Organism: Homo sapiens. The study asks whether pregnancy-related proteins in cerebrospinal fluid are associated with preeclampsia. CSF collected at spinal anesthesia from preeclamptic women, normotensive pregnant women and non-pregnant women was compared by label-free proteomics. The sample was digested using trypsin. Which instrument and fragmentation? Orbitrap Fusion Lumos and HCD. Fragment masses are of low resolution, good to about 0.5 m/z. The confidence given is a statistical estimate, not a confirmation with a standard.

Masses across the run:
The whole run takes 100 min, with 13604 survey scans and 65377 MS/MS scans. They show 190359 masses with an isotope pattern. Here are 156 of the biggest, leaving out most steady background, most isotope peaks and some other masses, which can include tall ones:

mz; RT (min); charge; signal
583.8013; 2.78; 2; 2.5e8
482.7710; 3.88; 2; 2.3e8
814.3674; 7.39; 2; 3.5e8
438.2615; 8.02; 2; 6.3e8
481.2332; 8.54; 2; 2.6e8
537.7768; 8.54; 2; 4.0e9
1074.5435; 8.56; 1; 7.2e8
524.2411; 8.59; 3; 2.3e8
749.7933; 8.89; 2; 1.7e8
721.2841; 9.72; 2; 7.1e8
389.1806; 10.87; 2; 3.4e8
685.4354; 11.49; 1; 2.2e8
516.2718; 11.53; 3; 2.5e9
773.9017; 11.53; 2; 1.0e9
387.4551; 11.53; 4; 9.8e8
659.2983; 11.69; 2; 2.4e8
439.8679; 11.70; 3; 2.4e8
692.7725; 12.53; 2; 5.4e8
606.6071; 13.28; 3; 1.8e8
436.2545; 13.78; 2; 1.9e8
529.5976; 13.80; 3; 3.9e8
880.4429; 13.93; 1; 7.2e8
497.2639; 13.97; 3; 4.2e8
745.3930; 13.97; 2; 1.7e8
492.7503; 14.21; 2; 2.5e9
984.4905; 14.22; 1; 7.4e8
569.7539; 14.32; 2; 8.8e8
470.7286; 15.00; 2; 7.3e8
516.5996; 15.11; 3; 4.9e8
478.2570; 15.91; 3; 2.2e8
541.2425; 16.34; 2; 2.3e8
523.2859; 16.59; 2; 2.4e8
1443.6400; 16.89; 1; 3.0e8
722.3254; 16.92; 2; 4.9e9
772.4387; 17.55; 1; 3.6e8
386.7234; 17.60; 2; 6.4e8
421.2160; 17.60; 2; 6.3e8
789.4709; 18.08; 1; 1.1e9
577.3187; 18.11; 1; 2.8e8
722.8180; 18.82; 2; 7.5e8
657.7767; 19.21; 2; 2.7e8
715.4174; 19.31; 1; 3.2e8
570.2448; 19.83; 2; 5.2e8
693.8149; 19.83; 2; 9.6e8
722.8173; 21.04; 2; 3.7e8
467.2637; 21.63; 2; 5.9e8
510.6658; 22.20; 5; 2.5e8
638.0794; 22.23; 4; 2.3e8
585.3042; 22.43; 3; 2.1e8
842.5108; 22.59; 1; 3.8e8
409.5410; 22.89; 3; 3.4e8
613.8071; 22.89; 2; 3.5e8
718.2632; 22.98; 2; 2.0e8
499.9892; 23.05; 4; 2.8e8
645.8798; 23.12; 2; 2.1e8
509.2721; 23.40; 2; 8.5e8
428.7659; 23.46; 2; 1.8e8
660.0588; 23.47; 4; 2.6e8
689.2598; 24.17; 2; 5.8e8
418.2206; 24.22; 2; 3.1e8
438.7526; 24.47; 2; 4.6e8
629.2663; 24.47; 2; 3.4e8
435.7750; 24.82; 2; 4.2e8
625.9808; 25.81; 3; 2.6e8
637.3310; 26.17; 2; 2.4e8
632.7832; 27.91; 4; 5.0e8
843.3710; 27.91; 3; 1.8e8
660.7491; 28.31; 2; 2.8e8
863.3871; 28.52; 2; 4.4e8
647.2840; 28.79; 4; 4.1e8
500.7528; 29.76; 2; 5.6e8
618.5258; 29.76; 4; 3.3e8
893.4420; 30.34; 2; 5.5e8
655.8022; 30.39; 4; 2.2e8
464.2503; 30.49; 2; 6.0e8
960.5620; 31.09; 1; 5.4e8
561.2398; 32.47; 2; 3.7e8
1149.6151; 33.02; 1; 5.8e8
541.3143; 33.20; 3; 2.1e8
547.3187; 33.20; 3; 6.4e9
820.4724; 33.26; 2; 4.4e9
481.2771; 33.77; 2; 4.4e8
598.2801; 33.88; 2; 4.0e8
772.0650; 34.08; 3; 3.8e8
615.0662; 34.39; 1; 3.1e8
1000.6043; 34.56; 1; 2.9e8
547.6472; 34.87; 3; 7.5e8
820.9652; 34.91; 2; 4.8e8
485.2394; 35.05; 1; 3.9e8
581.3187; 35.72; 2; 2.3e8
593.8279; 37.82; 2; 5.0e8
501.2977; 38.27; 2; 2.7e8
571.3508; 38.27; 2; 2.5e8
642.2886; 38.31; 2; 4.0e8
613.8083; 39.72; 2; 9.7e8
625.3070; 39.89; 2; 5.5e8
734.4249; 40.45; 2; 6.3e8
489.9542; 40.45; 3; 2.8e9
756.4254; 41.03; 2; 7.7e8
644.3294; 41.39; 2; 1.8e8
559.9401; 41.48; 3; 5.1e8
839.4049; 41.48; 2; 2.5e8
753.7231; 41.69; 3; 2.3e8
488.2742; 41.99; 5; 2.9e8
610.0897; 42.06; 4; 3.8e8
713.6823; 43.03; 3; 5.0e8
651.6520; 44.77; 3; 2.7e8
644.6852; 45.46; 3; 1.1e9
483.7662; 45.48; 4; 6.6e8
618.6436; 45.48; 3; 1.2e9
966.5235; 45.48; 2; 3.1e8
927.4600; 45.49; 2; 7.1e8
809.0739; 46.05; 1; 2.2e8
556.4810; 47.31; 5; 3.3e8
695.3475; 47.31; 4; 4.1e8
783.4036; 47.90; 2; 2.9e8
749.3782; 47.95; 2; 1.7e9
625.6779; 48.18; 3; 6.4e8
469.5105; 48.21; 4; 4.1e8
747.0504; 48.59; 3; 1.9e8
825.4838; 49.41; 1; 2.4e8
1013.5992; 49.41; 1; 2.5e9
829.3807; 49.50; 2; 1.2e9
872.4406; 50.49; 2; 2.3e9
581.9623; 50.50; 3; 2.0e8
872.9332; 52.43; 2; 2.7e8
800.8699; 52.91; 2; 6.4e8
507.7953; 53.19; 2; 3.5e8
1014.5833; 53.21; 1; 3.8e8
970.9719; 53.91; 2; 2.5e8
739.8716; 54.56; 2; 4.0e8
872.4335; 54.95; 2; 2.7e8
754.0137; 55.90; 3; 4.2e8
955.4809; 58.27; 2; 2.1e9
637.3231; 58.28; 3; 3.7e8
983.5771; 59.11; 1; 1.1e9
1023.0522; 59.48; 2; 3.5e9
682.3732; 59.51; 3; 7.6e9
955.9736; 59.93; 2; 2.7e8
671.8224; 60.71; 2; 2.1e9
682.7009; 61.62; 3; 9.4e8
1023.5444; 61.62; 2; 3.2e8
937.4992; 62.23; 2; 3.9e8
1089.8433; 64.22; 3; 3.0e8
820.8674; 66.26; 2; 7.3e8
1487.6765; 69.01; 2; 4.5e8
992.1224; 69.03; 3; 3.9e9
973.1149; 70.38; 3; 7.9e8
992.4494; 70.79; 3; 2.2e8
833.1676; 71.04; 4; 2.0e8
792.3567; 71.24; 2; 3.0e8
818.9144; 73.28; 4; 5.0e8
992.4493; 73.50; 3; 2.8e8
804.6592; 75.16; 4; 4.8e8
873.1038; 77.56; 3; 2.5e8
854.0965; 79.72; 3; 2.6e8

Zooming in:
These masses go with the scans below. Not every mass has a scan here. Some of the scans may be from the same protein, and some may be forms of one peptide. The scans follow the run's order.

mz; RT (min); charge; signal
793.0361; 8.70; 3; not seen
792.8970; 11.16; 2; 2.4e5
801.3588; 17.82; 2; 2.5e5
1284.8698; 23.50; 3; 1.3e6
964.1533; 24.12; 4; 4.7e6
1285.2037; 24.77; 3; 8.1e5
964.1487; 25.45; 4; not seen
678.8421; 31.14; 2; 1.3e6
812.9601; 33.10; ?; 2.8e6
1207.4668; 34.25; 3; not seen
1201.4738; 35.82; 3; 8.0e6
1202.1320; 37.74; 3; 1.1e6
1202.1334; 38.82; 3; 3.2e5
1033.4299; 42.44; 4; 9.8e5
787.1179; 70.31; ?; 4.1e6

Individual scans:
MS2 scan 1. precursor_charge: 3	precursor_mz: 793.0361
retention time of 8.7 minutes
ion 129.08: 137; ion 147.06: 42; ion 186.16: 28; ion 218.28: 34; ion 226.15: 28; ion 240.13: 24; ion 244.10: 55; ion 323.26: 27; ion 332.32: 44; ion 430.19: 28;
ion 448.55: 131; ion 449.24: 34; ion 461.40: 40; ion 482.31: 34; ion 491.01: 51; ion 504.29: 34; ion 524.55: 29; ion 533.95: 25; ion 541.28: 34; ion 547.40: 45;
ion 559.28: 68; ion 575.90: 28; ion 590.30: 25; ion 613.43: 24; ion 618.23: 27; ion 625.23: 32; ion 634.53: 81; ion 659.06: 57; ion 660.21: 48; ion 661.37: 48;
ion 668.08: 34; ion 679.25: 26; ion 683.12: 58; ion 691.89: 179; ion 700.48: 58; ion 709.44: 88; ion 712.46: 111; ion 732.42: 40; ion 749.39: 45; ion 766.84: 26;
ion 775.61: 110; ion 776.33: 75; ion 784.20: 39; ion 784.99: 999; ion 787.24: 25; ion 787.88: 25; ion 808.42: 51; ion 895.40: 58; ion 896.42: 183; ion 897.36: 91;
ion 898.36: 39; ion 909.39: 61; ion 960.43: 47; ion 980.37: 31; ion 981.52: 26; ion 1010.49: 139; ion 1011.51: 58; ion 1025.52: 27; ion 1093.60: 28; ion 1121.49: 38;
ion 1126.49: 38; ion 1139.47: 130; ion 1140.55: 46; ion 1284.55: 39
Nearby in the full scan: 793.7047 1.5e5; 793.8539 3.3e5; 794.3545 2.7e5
Plausible peptides:
  EKVHENENIGTTEPGEHQ(deam)EAK [high]
Source protein: SPARC-like protein 1 (SPARCL1, Q14515)
Annotation: y1-H2O = 129.08, y1 = 147.06, y2 = 218.28, b2-H2O = 240.13, y8++ = 448.55, b10++ = 575.90, y5 = 613.43, a6 = 709.44, y8 = 896.42, y8 iso1 = 897.36, b8 = 980.37, y9 = 1025.52, b9 = 1093.60, y10 = 1126.49, y12 = 1284.55

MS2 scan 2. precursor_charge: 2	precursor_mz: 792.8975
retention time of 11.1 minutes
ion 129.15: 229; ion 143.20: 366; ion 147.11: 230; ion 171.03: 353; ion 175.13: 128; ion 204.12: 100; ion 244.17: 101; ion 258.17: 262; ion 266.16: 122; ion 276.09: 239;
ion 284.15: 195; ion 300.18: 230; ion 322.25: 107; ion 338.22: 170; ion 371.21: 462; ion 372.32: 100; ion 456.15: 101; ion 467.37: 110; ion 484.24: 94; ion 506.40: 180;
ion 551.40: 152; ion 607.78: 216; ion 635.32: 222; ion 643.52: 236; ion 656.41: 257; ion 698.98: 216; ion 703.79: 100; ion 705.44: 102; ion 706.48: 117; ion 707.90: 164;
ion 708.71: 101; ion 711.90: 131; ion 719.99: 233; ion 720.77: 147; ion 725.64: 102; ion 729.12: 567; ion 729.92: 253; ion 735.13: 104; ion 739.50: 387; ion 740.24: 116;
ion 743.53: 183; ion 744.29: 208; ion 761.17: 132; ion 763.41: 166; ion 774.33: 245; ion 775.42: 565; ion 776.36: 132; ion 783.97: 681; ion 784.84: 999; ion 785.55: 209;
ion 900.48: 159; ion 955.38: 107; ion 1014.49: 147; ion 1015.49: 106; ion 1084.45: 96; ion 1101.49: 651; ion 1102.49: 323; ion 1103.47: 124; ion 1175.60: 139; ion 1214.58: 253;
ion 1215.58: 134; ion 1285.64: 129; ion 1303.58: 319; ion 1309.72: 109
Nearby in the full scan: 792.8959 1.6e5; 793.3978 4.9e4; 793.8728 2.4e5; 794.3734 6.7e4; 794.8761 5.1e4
Plausible peptides:
  GLEAISNHKETEEK [very high]
Source protein: SPARC-like protein 1 (SPARCL1, Q14515)
Annotation: y1-H2O = 129.15, a2 = 143.20, y1 = 147.11, b2 = 171.03, y2-H2O = 258.17, y2 = 276.09, b3 = 300.18, b4 = 371.21, b4 iso1 = 372.32, b5 = 484.24, y9++ = 551.40, y10++ = 607.78, y5 = 635.32, y11++ = 643.52, y12++ = 707.90, b13++ = 719.99, y6 = 763.41, precursor-H2O++ = 783.97, precursor-NH3++ = 784.84, y7 = 900.48, y8 = 1014.49, y8 iso1 = 1015.49, y9-NH3 = 1084.45, y9 = 1101.49, y9 iso1 = 1102.49, y10 = 1214.58, y10 iso1 = 1215.58, y11 = 1285.64, b12 = 1309.72

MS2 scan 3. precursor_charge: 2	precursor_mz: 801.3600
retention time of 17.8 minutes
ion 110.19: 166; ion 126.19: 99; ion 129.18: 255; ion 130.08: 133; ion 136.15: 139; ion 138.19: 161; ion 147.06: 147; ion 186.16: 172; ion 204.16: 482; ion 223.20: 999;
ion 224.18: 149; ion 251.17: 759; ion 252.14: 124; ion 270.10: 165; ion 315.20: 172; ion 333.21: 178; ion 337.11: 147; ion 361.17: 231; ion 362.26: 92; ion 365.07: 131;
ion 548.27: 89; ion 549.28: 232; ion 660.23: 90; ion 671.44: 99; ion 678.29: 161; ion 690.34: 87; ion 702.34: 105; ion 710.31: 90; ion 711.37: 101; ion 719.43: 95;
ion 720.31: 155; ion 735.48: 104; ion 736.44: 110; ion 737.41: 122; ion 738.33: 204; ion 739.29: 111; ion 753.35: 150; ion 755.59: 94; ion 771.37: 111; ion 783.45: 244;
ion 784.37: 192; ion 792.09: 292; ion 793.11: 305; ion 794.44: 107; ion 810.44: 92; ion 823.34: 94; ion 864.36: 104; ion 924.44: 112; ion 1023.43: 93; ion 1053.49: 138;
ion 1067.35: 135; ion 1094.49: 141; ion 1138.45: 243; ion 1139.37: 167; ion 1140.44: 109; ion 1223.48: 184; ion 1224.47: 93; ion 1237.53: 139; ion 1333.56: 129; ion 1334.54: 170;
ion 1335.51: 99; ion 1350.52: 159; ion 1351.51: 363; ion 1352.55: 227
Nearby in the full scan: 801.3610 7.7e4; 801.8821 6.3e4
Plausible peptides:
  HIQETEWQ(deam)SQ(deam)EGK [very high]
Source protein: SPARC-like protein 1 (SPARCL1, Q14515)
Annotation: y1-H2O = 129.18, y1 = 147.06, y2-H2O = 186.16, y2 = 204.16, a2 = 223.20, b2 = 251.17, y3-H2O = 315.20, y3 = 333.21, b3-H2O = 361.17, y5 = 549.28, y6 = 678.29, a6 = 710.31, b6-H2O = 720.31, b6 = 738.33, b6 iso1 = 739.29, y7 = 864.36, b7 = 924.44, b8 = 1053.49, y9 = 1094.49, y10 = 1223.48, y10 iso1 = 1224.47, y11-H2O = 1333.56, y11-NH3 = 1334.54, y11-NH3 iso1 = 1335.51, y11 = 1351.51, y11 iso1 = 1352.55

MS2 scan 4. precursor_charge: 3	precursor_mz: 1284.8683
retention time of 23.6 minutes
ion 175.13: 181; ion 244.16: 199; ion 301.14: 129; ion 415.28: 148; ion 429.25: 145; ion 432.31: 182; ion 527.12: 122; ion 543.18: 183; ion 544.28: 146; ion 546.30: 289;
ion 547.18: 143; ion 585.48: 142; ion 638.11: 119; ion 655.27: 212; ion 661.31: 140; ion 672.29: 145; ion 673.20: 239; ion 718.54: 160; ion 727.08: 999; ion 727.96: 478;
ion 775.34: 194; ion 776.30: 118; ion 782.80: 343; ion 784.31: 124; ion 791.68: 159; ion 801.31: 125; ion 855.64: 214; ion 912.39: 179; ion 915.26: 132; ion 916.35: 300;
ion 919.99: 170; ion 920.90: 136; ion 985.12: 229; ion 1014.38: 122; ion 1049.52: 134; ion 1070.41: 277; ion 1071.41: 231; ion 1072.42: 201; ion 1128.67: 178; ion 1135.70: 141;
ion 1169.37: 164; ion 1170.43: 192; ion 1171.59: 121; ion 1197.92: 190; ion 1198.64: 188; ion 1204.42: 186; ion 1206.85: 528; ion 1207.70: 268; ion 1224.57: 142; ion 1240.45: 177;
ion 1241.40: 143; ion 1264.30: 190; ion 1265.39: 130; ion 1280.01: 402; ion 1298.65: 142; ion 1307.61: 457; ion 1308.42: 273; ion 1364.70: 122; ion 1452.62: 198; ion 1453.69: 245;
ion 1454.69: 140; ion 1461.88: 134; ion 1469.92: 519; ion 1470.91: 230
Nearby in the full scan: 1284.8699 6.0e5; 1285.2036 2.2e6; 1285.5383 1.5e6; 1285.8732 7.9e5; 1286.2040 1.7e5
Plausible peptides:
  DQGNQEQDPNISN(deam)GEEEEEKEPGEVGTHNDNQER [very low]
  DQGNQEQDPNISNGEEEEEKEPGEVGTHN(deam)DNQER [very low]
Same sequence; the site is what is uncertain.
Source protein: SPARC-like protein 1 (SPARCL1, Q14515), if the peptide is right
Annotation (top candidate): y1 = 175.13, b2 = 244.16, b3 = 301.14, b4 or y3-NH3 = 415.28, y3 = 432.31, b5 = 543.18, y4 = 546.30, y10++ = 585.48, b6-NH3 = 655.27, y5 = 661.31, b6 = 672.29, y13++ = 727.08, y6 = 775.34, y6 iso1 = 776.30, y15++ = 855.64, y7 = 912.39, b8 = 915.26, y16++ = 919.99, y9 = 1070.41, y9 iso1 = 1071.41, y21++ = 1206.85, y22++ = 1264.30, y23++ = 1307.61, y13 = 1452.62, y26++ = 1469.92

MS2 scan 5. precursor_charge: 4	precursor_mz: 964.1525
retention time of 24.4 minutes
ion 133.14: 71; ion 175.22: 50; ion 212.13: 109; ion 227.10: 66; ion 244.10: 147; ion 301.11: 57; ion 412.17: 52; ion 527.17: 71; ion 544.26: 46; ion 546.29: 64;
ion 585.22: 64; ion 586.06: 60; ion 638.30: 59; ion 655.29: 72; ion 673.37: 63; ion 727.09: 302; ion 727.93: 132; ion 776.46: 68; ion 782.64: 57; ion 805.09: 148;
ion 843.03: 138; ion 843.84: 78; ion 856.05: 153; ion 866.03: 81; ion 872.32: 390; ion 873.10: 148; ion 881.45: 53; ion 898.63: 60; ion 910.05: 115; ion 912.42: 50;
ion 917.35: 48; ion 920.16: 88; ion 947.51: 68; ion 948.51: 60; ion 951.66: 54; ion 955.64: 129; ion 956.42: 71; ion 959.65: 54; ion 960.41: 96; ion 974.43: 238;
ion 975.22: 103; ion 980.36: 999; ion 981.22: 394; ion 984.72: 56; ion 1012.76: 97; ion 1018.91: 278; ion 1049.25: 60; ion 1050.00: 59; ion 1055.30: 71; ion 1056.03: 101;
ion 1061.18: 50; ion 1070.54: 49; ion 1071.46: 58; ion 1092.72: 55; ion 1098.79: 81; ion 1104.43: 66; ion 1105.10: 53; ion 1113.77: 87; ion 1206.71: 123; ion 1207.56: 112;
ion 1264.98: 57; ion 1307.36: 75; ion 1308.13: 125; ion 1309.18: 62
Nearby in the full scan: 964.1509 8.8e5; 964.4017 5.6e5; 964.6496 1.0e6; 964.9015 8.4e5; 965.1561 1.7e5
Plausible peptides:
  DQGNQ(deam)EQDPNISN(deam)GEEEEEKEPGEVGTHNDNQER [very low]
  DQGNQ(deam)EQDPNISNGEEEEEKEPGEVGTHN(deam)DNQER [very low]
  DQGN(deam)QEQDPNISN(deam)GEEEEEKEPGEVGTHNDNQER [very low]
  DQGNQ(deam)EQ(deam)DPNISNGEEEEEKEPGEVGTHNDNQER [very low]
Same sequence; the site is what is uncertain.
Source protein: SPARC-like protein 1 (SPARCL1, Q14515), if the peptide is right
Annotation (top candidate): y1 = 175.22, b2-NH3 = 227.10, b2 = 244.10, b3 = 301.11, b5-NH3 = 527.17, b5 = 544.26, y4 = 546.29, y10++ = 585.22, b6-H2O = 655.29, b6 = 673.37, y13++ = 727.09, y21+++ = 805.09, y22+++ = 843.03, y23+++ = 872.32, y24+++ = 910.05, y7 = 912.42, y16++ = 920.16, y26-H2O+++ or y26-NH3+++ = 974.43, y26+++ = 980.36, y17++ = 984.72, y18++ = 1049.25, y9 = 1070.54, y19++ = 1113.77, y21++ = 1206.71

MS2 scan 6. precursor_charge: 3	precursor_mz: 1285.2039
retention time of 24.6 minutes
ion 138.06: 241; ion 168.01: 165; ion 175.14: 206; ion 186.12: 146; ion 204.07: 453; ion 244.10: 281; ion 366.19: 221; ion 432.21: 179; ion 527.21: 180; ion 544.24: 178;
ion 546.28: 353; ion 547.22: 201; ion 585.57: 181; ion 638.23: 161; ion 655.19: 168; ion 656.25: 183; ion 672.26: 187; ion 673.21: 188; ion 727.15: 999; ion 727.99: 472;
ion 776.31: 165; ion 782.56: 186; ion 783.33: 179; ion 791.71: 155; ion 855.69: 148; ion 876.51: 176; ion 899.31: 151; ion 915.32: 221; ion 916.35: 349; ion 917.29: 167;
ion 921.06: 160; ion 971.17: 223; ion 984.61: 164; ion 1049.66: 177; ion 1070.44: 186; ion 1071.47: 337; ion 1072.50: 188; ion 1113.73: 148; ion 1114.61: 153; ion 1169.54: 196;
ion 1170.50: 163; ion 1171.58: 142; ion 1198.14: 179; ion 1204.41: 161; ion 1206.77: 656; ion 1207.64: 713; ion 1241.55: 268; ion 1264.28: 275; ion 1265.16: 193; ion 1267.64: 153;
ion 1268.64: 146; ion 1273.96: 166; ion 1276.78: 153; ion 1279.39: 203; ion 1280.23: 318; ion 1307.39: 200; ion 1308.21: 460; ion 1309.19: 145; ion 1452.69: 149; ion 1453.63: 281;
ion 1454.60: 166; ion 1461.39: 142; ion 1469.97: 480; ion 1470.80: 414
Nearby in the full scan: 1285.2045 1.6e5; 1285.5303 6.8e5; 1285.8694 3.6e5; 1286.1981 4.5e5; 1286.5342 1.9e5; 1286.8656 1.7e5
Plausible peptides:
  DQGNQ(deam)EQDPNISNGEEEEEKEPGEVGTHNDN(deam)QER [very low]
  DQGNQ(deam)EQDPNISNGEEEEEKEPGEVGTHN(deam)DNQER [very low]
  DQGN(deam)QEQDPNISNGEEEEEKEPGEVGTHNDN(deam)QER [very low]
  DQGN(deam)QEQDPNISNGEEEEEKEPGEVGTHN(deam)DNQER [very low]
Same sequence; the site is what is uncertain.
Source protein: SPARC-like protein 1 (SPARCL1, Q14515), if the peptide is right
Annotation (top candidate): y1 = 175.14, b2 = 244.10, y3 = 432.21, b5-NH3 = 527.21, b5 = 544.24, y4 = 547.22, b6-NH3 = 656.25, b6 = 673.21, y6 = 776.31, b8-NH3 = 899.31, b8 = 916.35, b8 iso1 = 917.29, y18++ = 1049.66, y9 = 1071.47, y20-H2O++ = 1169.54, y10 = 1170.50, y10 iso1 = 1171.58, y21-H2O++ or y32-H2O+++ = 1198.14, y32+++ = 1204.41, y21++ = 1206.77, y22++ = 1264.28, precursor-H2O+++ = 1279.39, y13 = 1453.63, y13 iso1 = 1454.60, y26++ = 1469.97

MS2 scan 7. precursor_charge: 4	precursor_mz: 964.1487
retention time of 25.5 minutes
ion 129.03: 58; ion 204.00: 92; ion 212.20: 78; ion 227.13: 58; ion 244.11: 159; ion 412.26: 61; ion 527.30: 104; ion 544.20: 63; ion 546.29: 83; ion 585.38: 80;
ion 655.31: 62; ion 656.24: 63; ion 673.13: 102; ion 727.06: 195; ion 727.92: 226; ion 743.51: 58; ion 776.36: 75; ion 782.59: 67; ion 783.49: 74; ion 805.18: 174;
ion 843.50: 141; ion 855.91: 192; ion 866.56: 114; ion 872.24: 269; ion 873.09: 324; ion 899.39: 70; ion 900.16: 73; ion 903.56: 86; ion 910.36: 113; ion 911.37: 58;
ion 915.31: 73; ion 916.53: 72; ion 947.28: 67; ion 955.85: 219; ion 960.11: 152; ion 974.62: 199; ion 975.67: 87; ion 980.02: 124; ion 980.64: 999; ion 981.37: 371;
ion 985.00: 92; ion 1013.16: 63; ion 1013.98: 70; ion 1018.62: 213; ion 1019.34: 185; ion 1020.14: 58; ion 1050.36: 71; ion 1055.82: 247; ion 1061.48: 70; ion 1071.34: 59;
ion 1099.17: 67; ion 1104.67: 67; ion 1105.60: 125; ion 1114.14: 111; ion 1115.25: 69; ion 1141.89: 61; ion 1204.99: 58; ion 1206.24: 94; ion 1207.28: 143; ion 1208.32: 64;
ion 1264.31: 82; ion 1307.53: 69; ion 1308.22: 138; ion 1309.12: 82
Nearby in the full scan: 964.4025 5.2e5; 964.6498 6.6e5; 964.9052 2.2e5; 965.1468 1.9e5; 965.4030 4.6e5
Plausible peptides:
  DQGNQ(deam)EQDPNISNGEEEEEKEPGEVGTHN(deam)DNQER [low]
  DQGN(deam)QEQDPNISNGEEEEEKEPGEVGTHN(deam)DNQER [very low]
  DQGNQ(deam)EQDPNISNGEEEEEKEPGEVGTHNDNQ(deam)ER [very low]
Same sequence; the site is what is uncertain.
Source protein: SPARC-like protein 1 (SPARCL1, Q14515), if the peptide is right
Annotation (top candidate): b2-NH3 = 227.13, b2 = 244.11, b5-NH3 or y9-H2O++ = 527.30, b5 = 544.20, y4 = 546.29, b6-H2O = 655.31, b6-NH3 = 656.24, b6 = 673.13, y6 = 776.36, y21+++ = 805.18, y15++ = 855.91, y23+++ = 872.24, b8-NH3 = 899.39, y17++ = 985.00, y27+++ = 1018.62, y9 = 1071.34, y19++ = 1114.14, y21++ = 1207.28, y22++ = 1264.31, y23++ = 1307.53

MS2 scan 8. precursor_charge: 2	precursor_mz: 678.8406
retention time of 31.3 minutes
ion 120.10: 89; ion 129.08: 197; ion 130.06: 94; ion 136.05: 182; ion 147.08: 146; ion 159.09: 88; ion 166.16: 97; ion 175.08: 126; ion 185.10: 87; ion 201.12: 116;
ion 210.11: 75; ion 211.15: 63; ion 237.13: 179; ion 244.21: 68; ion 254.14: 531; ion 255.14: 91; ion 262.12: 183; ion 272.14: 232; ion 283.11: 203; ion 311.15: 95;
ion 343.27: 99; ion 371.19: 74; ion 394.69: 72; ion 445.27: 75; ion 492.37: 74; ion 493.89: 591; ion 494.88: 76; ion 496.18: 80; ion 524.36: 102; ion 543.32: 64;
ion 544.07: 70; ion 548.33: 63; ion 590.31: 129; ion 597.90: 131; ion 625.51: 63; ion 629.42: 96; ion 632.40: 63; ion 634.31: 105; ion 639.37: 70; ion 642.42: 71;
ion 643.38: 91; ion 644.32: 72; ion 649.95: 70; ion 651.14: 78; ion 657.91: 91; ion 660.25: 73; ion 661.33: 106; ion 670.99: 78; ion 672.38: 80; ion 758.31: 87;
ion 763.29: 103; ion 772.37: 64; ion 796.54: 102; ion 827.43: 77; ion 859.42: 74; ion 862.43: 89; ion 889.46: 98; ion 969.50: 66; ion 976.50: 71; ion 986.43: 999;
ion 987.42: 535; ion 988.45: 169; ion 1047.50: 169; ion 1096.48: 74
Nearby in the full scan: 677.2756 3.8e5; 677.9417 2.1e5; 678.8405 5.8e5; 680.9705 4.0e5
Plausible peptides:
  ASLVPMEHCITR [very high]
Source protein: SPARC-like protein 1 (SPARCL1, Q14515)
Annotation: b2 = 159.09, y1 = 175.08, a3 = 244.21, b3-H2O = 254.14, b3 = 272.14, a4 = 343.27, y7++ = 445.27, y4 = 492.37, y8++ = 493.89, y9++ = 543.32, y5 = 629.42, y11++ = 643.38, y6 = 758.31, y7 = 889.46, y8-NH3 = 969.50, y8 = 986.43, y8 iso1 = 987.42

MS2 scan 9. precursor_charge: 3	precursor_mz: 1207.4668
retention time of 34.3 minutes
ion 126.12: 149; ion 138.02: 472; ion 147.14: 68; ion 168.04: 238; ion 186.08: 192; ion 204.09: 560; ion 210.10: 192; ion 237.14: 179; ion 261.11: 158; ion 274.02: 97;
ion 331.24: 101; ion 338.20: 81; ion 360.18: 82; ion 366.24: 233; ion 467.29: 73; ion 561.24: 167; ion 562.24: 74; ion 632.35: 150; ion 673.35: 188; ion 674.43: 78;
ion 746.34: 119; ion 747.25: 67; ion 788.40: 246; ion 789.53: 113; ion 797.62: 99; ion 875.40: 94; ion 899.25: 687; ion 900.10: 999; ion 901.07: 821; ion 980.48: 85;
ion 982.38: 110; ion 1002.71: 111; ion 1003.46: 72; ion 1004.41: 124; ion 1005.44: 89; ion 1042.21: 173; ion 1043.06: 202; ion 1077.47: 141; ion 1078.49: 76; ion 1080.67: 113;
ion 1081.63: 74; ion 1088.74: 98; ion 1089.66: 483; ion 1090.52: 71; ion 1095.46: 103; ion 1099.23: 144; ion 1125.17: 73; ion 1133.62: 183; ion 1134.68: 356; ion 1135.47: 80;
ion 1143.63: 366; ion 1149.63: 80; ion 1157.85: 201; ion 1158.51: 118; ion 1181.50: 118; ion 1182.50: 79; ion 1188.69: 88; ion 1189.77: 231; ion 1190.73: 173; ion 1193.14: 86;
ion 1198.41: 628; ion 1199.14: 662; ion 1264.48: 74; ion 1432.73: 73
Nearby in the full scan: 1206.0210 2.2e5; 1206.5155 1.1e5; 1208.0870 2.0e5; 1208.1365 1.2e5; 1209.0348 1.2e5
Plausible peptides:
  M(ox)QEDEFDQGNQEQEDN(deam)SNAEMEEENASNVNK with an M+1 precursor [moderate]
  M(ox)QEDEFDQGNQEQ(deam)EDNSNAEMEEENASNVNK with an M+1 precursor [very low]
Source protein: SPARC-like protein 1 (SPARCL1, Q14515), if the peptide is right
Annotation (top candidate): y1 = 147.14, y2 = 261.11, y3 = 360.18, y5 = 561.24, y5 iso1 = 562.24, y6 = 632.35, y7 = 746.34, y7 iso1 = 747.25, y8 = 875.40, y9 = 1004.41, y9 iso1 = 1005.44, y10 = 1133.62, y11 = 1264.48

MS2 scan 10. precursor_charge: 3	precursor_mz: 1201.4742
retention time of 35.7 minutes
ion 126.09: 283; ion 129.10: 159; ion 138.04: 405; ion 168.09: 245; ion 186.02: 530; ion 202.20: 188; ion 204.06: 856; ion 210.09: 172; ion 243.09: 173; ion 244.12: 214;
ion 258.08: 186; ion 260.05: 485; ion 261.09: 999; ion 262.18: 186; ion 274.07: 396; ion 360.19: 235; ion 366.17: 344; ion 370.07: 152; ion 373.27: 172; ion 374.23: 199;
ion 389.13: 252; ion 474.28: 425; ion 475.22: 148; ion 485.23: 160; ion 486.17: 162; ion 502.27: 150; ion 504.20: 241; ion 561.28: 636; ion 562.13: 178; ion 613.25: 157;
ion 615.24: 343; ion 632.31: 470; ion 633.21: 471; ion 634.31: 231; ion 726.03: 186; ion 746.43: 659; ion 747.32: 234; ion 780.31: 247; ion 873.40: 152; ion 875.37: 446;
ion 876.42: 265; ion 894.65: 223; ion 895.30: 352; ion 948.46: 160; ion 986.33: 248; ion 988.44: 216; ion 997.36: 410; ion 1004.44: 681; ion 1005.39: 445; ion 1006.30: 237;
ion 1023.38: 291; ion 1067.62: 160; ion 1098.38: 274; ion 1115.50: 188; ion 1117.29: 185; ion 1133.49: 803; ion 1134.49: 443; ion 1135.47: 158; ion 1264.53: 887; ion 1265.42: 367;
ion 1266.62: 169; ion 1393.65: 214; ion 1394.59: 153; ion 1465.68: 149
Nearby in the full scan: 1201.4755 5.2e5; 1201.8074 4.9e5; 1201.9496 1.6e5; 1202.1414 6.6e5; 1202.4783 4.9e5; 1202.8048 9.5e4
Plausible peptides:
  MQEDEFDQGNQEQEDNSNAEMEEENASNVNK [very high]
Source protein: SPARC-like protein 1 (SPARCL1, Q14515)
Annotation: y1-H2O = 129.10, b2-NH3 or y2-H2O = 243.09, y2-NH3 = 244.12, b2 = 260.05, y2 = 261.09, y3 = 360.19, b3 = 389.13, y4 = 474.28, y4 iso1 = 475.22, b4-H2O = 486.17, b4 = 504.20, y5 = 561.28, y5 iso1 = 562.13, b5-H2O = 615.24, y6 = 632.31, b5 = 633.21, b5 iso1 = 634.31, y7 = 746.43, y7 iso1 = 747.32, b6 = 780.31, y8 = 875.37, y8 iso1 = 876.42, b7 = 895.30, y9 = 1004.44, y9 iso1 = 1005.39, b8 = 1023.38, y19-H2O++ = 1067.62, y10-H2O = 1115.50, y10 = 1133.49, y10 iso1 = 1134.49, y11 = 1264.53, y11 iso1 = 1265.42, y12 = 1393.65, y12 iso1 = 1394.59

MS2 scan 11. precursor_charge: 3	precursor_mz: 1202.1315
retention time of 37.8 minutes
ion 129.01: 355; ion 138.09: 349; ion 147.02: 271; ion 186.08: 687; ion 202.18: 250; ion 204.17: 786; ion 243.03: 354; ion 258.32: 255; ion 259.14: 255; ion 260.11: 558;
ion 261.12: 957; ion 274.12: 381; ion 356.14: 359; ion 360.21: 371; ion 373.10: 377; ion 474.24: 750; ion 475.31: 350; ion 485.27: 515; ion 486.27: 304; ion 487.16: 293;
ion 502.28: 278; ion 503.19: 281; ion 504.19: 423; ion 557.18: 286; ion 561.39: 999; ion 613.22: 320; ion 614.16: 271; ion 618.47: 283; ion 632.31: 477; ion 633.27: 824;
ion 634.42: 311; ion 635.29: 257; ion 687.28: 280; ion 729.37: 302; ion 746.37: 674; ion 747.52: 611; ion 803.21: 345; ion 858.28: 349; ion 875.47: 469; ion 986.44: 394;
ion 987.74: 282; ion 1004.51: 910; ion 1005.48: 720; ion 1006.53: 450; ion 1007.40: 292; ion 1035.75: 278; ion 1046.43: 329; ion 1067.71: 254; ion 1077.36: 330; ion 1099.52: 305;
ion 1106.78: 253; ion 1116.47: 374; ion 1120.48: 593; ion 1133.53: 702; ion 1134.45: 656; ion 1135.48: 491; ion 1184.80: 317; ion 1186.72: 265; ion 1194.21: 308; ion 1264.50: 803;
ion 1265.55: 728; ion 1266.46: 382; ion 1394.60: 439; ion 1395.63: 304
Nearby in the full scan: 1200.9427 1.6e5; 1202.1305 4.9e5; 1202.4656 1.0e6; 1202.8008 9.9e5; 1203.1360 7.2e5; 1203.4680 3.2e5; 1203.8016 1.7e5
Plausible peptides:
  MQEDEFDQGNQEQEDN(deam)SNAEMEEENASNVNK with an M+1 precursor [very low]
  MQEDEFDQGNQEQ(deam)EDN(deam)SNAEMEEENASNVNK [very low]
  MQEDEFDQGNQEQEDN(deam)SN(deam)AEMEEENASNVNK [very low]
  MQEDEFDQGNQEQ(deam)EDNSN(deam)AEMEEENASNVNK [very low]
Source protein: SPARC-like protein 1 (SPARCL1, Q14515), if the peptide is right
Annotation (top candidate): y1 = 147.02, b2 = 260.11, y2 = 261.12, y3 = 360.21, y4 = 474.24, y9++ or b8-H2O++ = 503.19, b4 = 504.19, y5 = 561.39, y6 = 632.31, b5 = 633.27, b5 iso1 = 634.42, y7 = 746.37, y8 = 875.47, y9 = 1004.51, y9 iso1 = 1005.48, y19++ = 1077.36, y10 = 1133.53, y11 = 1264.50, y11 iso1 = 1265.55

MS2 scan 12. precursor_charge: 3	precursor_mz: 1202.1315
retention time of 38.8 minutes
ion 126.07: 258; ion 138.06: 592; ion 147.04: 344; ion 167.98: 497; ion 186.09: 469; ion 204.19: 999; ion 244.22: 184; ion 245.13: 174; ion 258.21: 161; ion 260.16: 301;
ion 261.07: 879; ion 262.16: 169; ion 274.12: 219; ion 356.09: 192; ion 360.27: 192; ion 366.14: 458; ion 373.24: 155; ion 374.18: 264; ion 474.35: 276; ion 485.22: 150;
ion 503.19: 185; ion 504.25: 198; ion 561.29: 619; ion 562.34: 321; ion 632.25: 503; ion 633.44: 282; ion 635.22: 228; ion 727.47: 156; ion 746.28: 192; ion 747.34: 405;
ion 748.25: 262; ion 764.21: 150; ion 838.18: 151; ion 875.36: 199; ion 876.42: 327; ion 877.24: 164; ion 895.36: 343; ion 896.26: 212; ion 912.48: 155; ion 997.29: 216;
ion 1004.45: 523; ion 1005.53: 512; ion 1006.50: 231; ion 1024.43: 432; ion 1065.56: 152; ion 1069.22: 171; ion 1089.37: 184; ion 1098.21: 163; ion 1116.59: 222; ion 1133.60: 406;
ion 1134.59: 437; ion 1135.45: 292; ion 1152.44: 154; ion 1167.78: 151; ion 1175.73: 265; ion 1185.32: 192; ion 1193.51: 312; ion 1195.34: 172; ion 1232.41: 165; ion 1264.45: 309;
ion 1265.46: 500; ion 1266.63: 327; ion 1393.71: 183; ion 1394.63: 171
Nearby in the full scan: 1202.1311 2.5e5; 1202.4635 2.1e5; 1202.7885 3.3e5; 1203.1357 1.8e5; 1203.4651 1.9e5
Plausible peptides:
  MQEDEFDQ(deam)GNQEQEDNSNAEMEEEN(deam)ASNVNK [very low]
  MQEDEFDQGNQEQEDNSNAEMEEEN(deam)ASNVNK with an M+1 precursor [very low]
  MQEDEFDQGN(deam)QEQEDNSNAEMEEEN(deam)ASNVNK [very low]
Source protein: SPARC-like protein 1 (SPARCL1, Q14515), if the peptide is right
Annotation (top candidate): y1 = 147.04, y2-NH3 = 244.22, b2 = 260.16, y2 = 261.07, y3 = 360.27, y7++ = 374.18, y4 = 474.35, y9++ = 503.19, b4 = 504.25, y5 = 561.29, y6 = 632.25, y7 = 747.34, y8 = 876.42, y8 iso1 = 877.24, b7 = 895.36, b7 iso1 = 896.26, b8 = 1024.43, y10 = 1134.59, y10 iso1 = 1135.45, b10 = 1195.34, y11 = 1265.46, y11 iso1 = 1266.63

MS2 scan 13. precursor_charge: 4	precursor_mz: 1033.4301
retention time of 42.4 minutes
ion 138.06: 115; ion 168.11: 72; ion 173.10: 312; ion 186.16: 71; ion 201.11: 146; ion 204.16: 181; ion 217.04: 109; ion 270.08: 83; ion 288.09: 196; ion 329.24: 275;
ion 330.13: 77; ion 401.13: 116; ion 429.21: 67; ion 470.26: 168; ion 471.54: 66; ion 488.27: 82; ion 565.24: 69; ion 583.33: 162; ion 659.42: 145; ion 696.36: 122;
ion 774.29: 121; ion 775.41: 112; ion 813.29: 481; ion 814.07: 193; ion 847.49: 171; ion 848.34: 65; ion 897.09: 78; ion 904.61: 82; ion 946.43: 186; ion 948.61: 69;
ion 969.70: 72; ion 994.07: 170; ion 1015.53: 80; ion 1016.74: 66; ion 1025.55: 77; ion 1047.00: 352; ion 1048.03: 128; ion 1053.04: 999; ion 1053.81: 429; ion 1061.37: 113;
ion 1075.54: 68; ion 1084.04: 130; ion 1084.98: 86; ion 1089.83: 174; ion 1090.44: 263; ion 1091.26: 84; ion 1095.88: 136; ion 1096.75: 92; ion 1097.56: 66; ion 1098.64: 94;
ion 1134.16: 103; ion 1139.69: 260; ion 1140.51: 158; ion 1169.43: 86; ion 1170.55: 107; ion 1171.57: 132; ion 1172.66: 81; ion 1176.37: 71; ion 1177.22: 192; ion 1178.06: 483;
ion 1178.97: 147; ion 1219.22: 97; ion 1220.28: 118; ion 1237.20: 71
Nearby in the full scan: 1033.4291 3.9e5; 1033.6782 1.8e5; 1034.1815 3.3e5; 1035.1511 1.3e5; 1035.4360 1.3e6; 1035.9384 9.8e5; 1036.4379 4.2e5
Plausible peptides:
  TVSEALLMEPTDDGNTTPRN(deam)HGVDDDGDDDGDDGGTDGPR with an M+1 precursor [low]
  TVSEALLMEPTDDGN(deam)TTPRNHGVDDDGDDDGDDGGTDGPR with an M+1 precursor [very low]
Source protein: SPARC-like protein 1 (SPARCL1, Q14515)
Annotation (top candidate): a2 = 173.10, b2 = 201.11, b3-H2O = 270.08, b3 = 288.09, y3 = 329.24, b5-H2O = 470.26, b5 = 488.27, b6-H2O = 583.33, y7 = 659.42, b7-H2O = 696.36, y8 = 774.29, b23+++ = 813.29, y18++ = 897.09, y10 = 946.43, y28+++ = 948.61, y20++ = 994.07, y31+++ = 1053.04, y11 = 1061.37, y32+++ = 1095.88, y33+++ = 1139.69, y12 = 1176.37, y23++ = 1178.06, b23++ = 1219.22

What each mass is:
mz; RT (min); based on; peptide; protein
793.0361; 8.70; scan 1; EKVHENENIGTTEPGEHQ(deam)EAK; SPARCL1
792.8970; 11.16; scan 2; GLEAISNHKETEEK; SPARCL1
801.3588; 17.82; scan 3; HIQETEWQ(deam)SQ(deam)EGK; SPARCL1
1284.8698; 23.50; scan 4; DQGNQEQDPNISN(deam)GEEEEEKEPGEVGTHNDNQER (only a guess); SPARCL1, if the peptide is right
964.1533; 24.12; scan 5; DQGNQ(deam)EQDPNISN(deam)GEEEEEKEPGEVGTHNDNQER (only a guess); SPARCL1, if the peptide is right
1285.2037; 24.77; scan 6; DQGNQ(deam)EQDPNISNGEEEEEKEPGEVGTHNDN(deam)QER (only a guess); SPARCL1, if the peptide is right
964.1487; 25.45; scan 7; DQGNQ(deam)EQDPNISNGEEEEEKEPGEVGTHN(deam)DNQER (only a guess); SPARCL1, if the peptide is right
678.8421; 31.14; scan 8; ASLVPMEHCITR; SPARCL1
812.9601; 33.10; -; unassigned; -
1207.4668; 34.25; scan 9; M(ox)QEDEFDQGNQEQEDN(deam)SNAEMEEENASNVNK with an M+1 precursor (uncertain); SPARCL1, if the peptide is right
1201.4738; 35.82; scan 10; MQEDEFDQGNQEQEDNSNAEMEEENASNVNK; SPARCL1
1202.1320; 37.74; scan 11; MQEDEFDQGNQEQEDN(deam)SNAEMEEENASNVNK with an M+1 precursor (only a guess); SPARCL1, if the peptide is right
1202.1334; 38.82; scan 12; MQEDEFDQ(deam)GNQEQEDNSNAEMEEEN(deam)ASNVNK (only a guess); SPARCL1, if the peptide is right
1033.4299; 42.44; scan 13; TVSEALLMEPTDDGNTTPRN(deam)HGVDDDGDDDGDDGGTDGPR with an M+1 precursor (uncertain); SPARCL1
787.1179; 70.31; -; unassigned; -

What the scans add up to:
- Scans 1, 2, 3, 8, 10 and 13: 6 peptides of SPARC-like protein 1 (SPARCL1, Q14515). These scans cover residues 256-299, 301-354, 388-408 and 618-629 of its 664 residues. Scans 4, 5, 6, 7, 9, 11 and 12 may belong here too.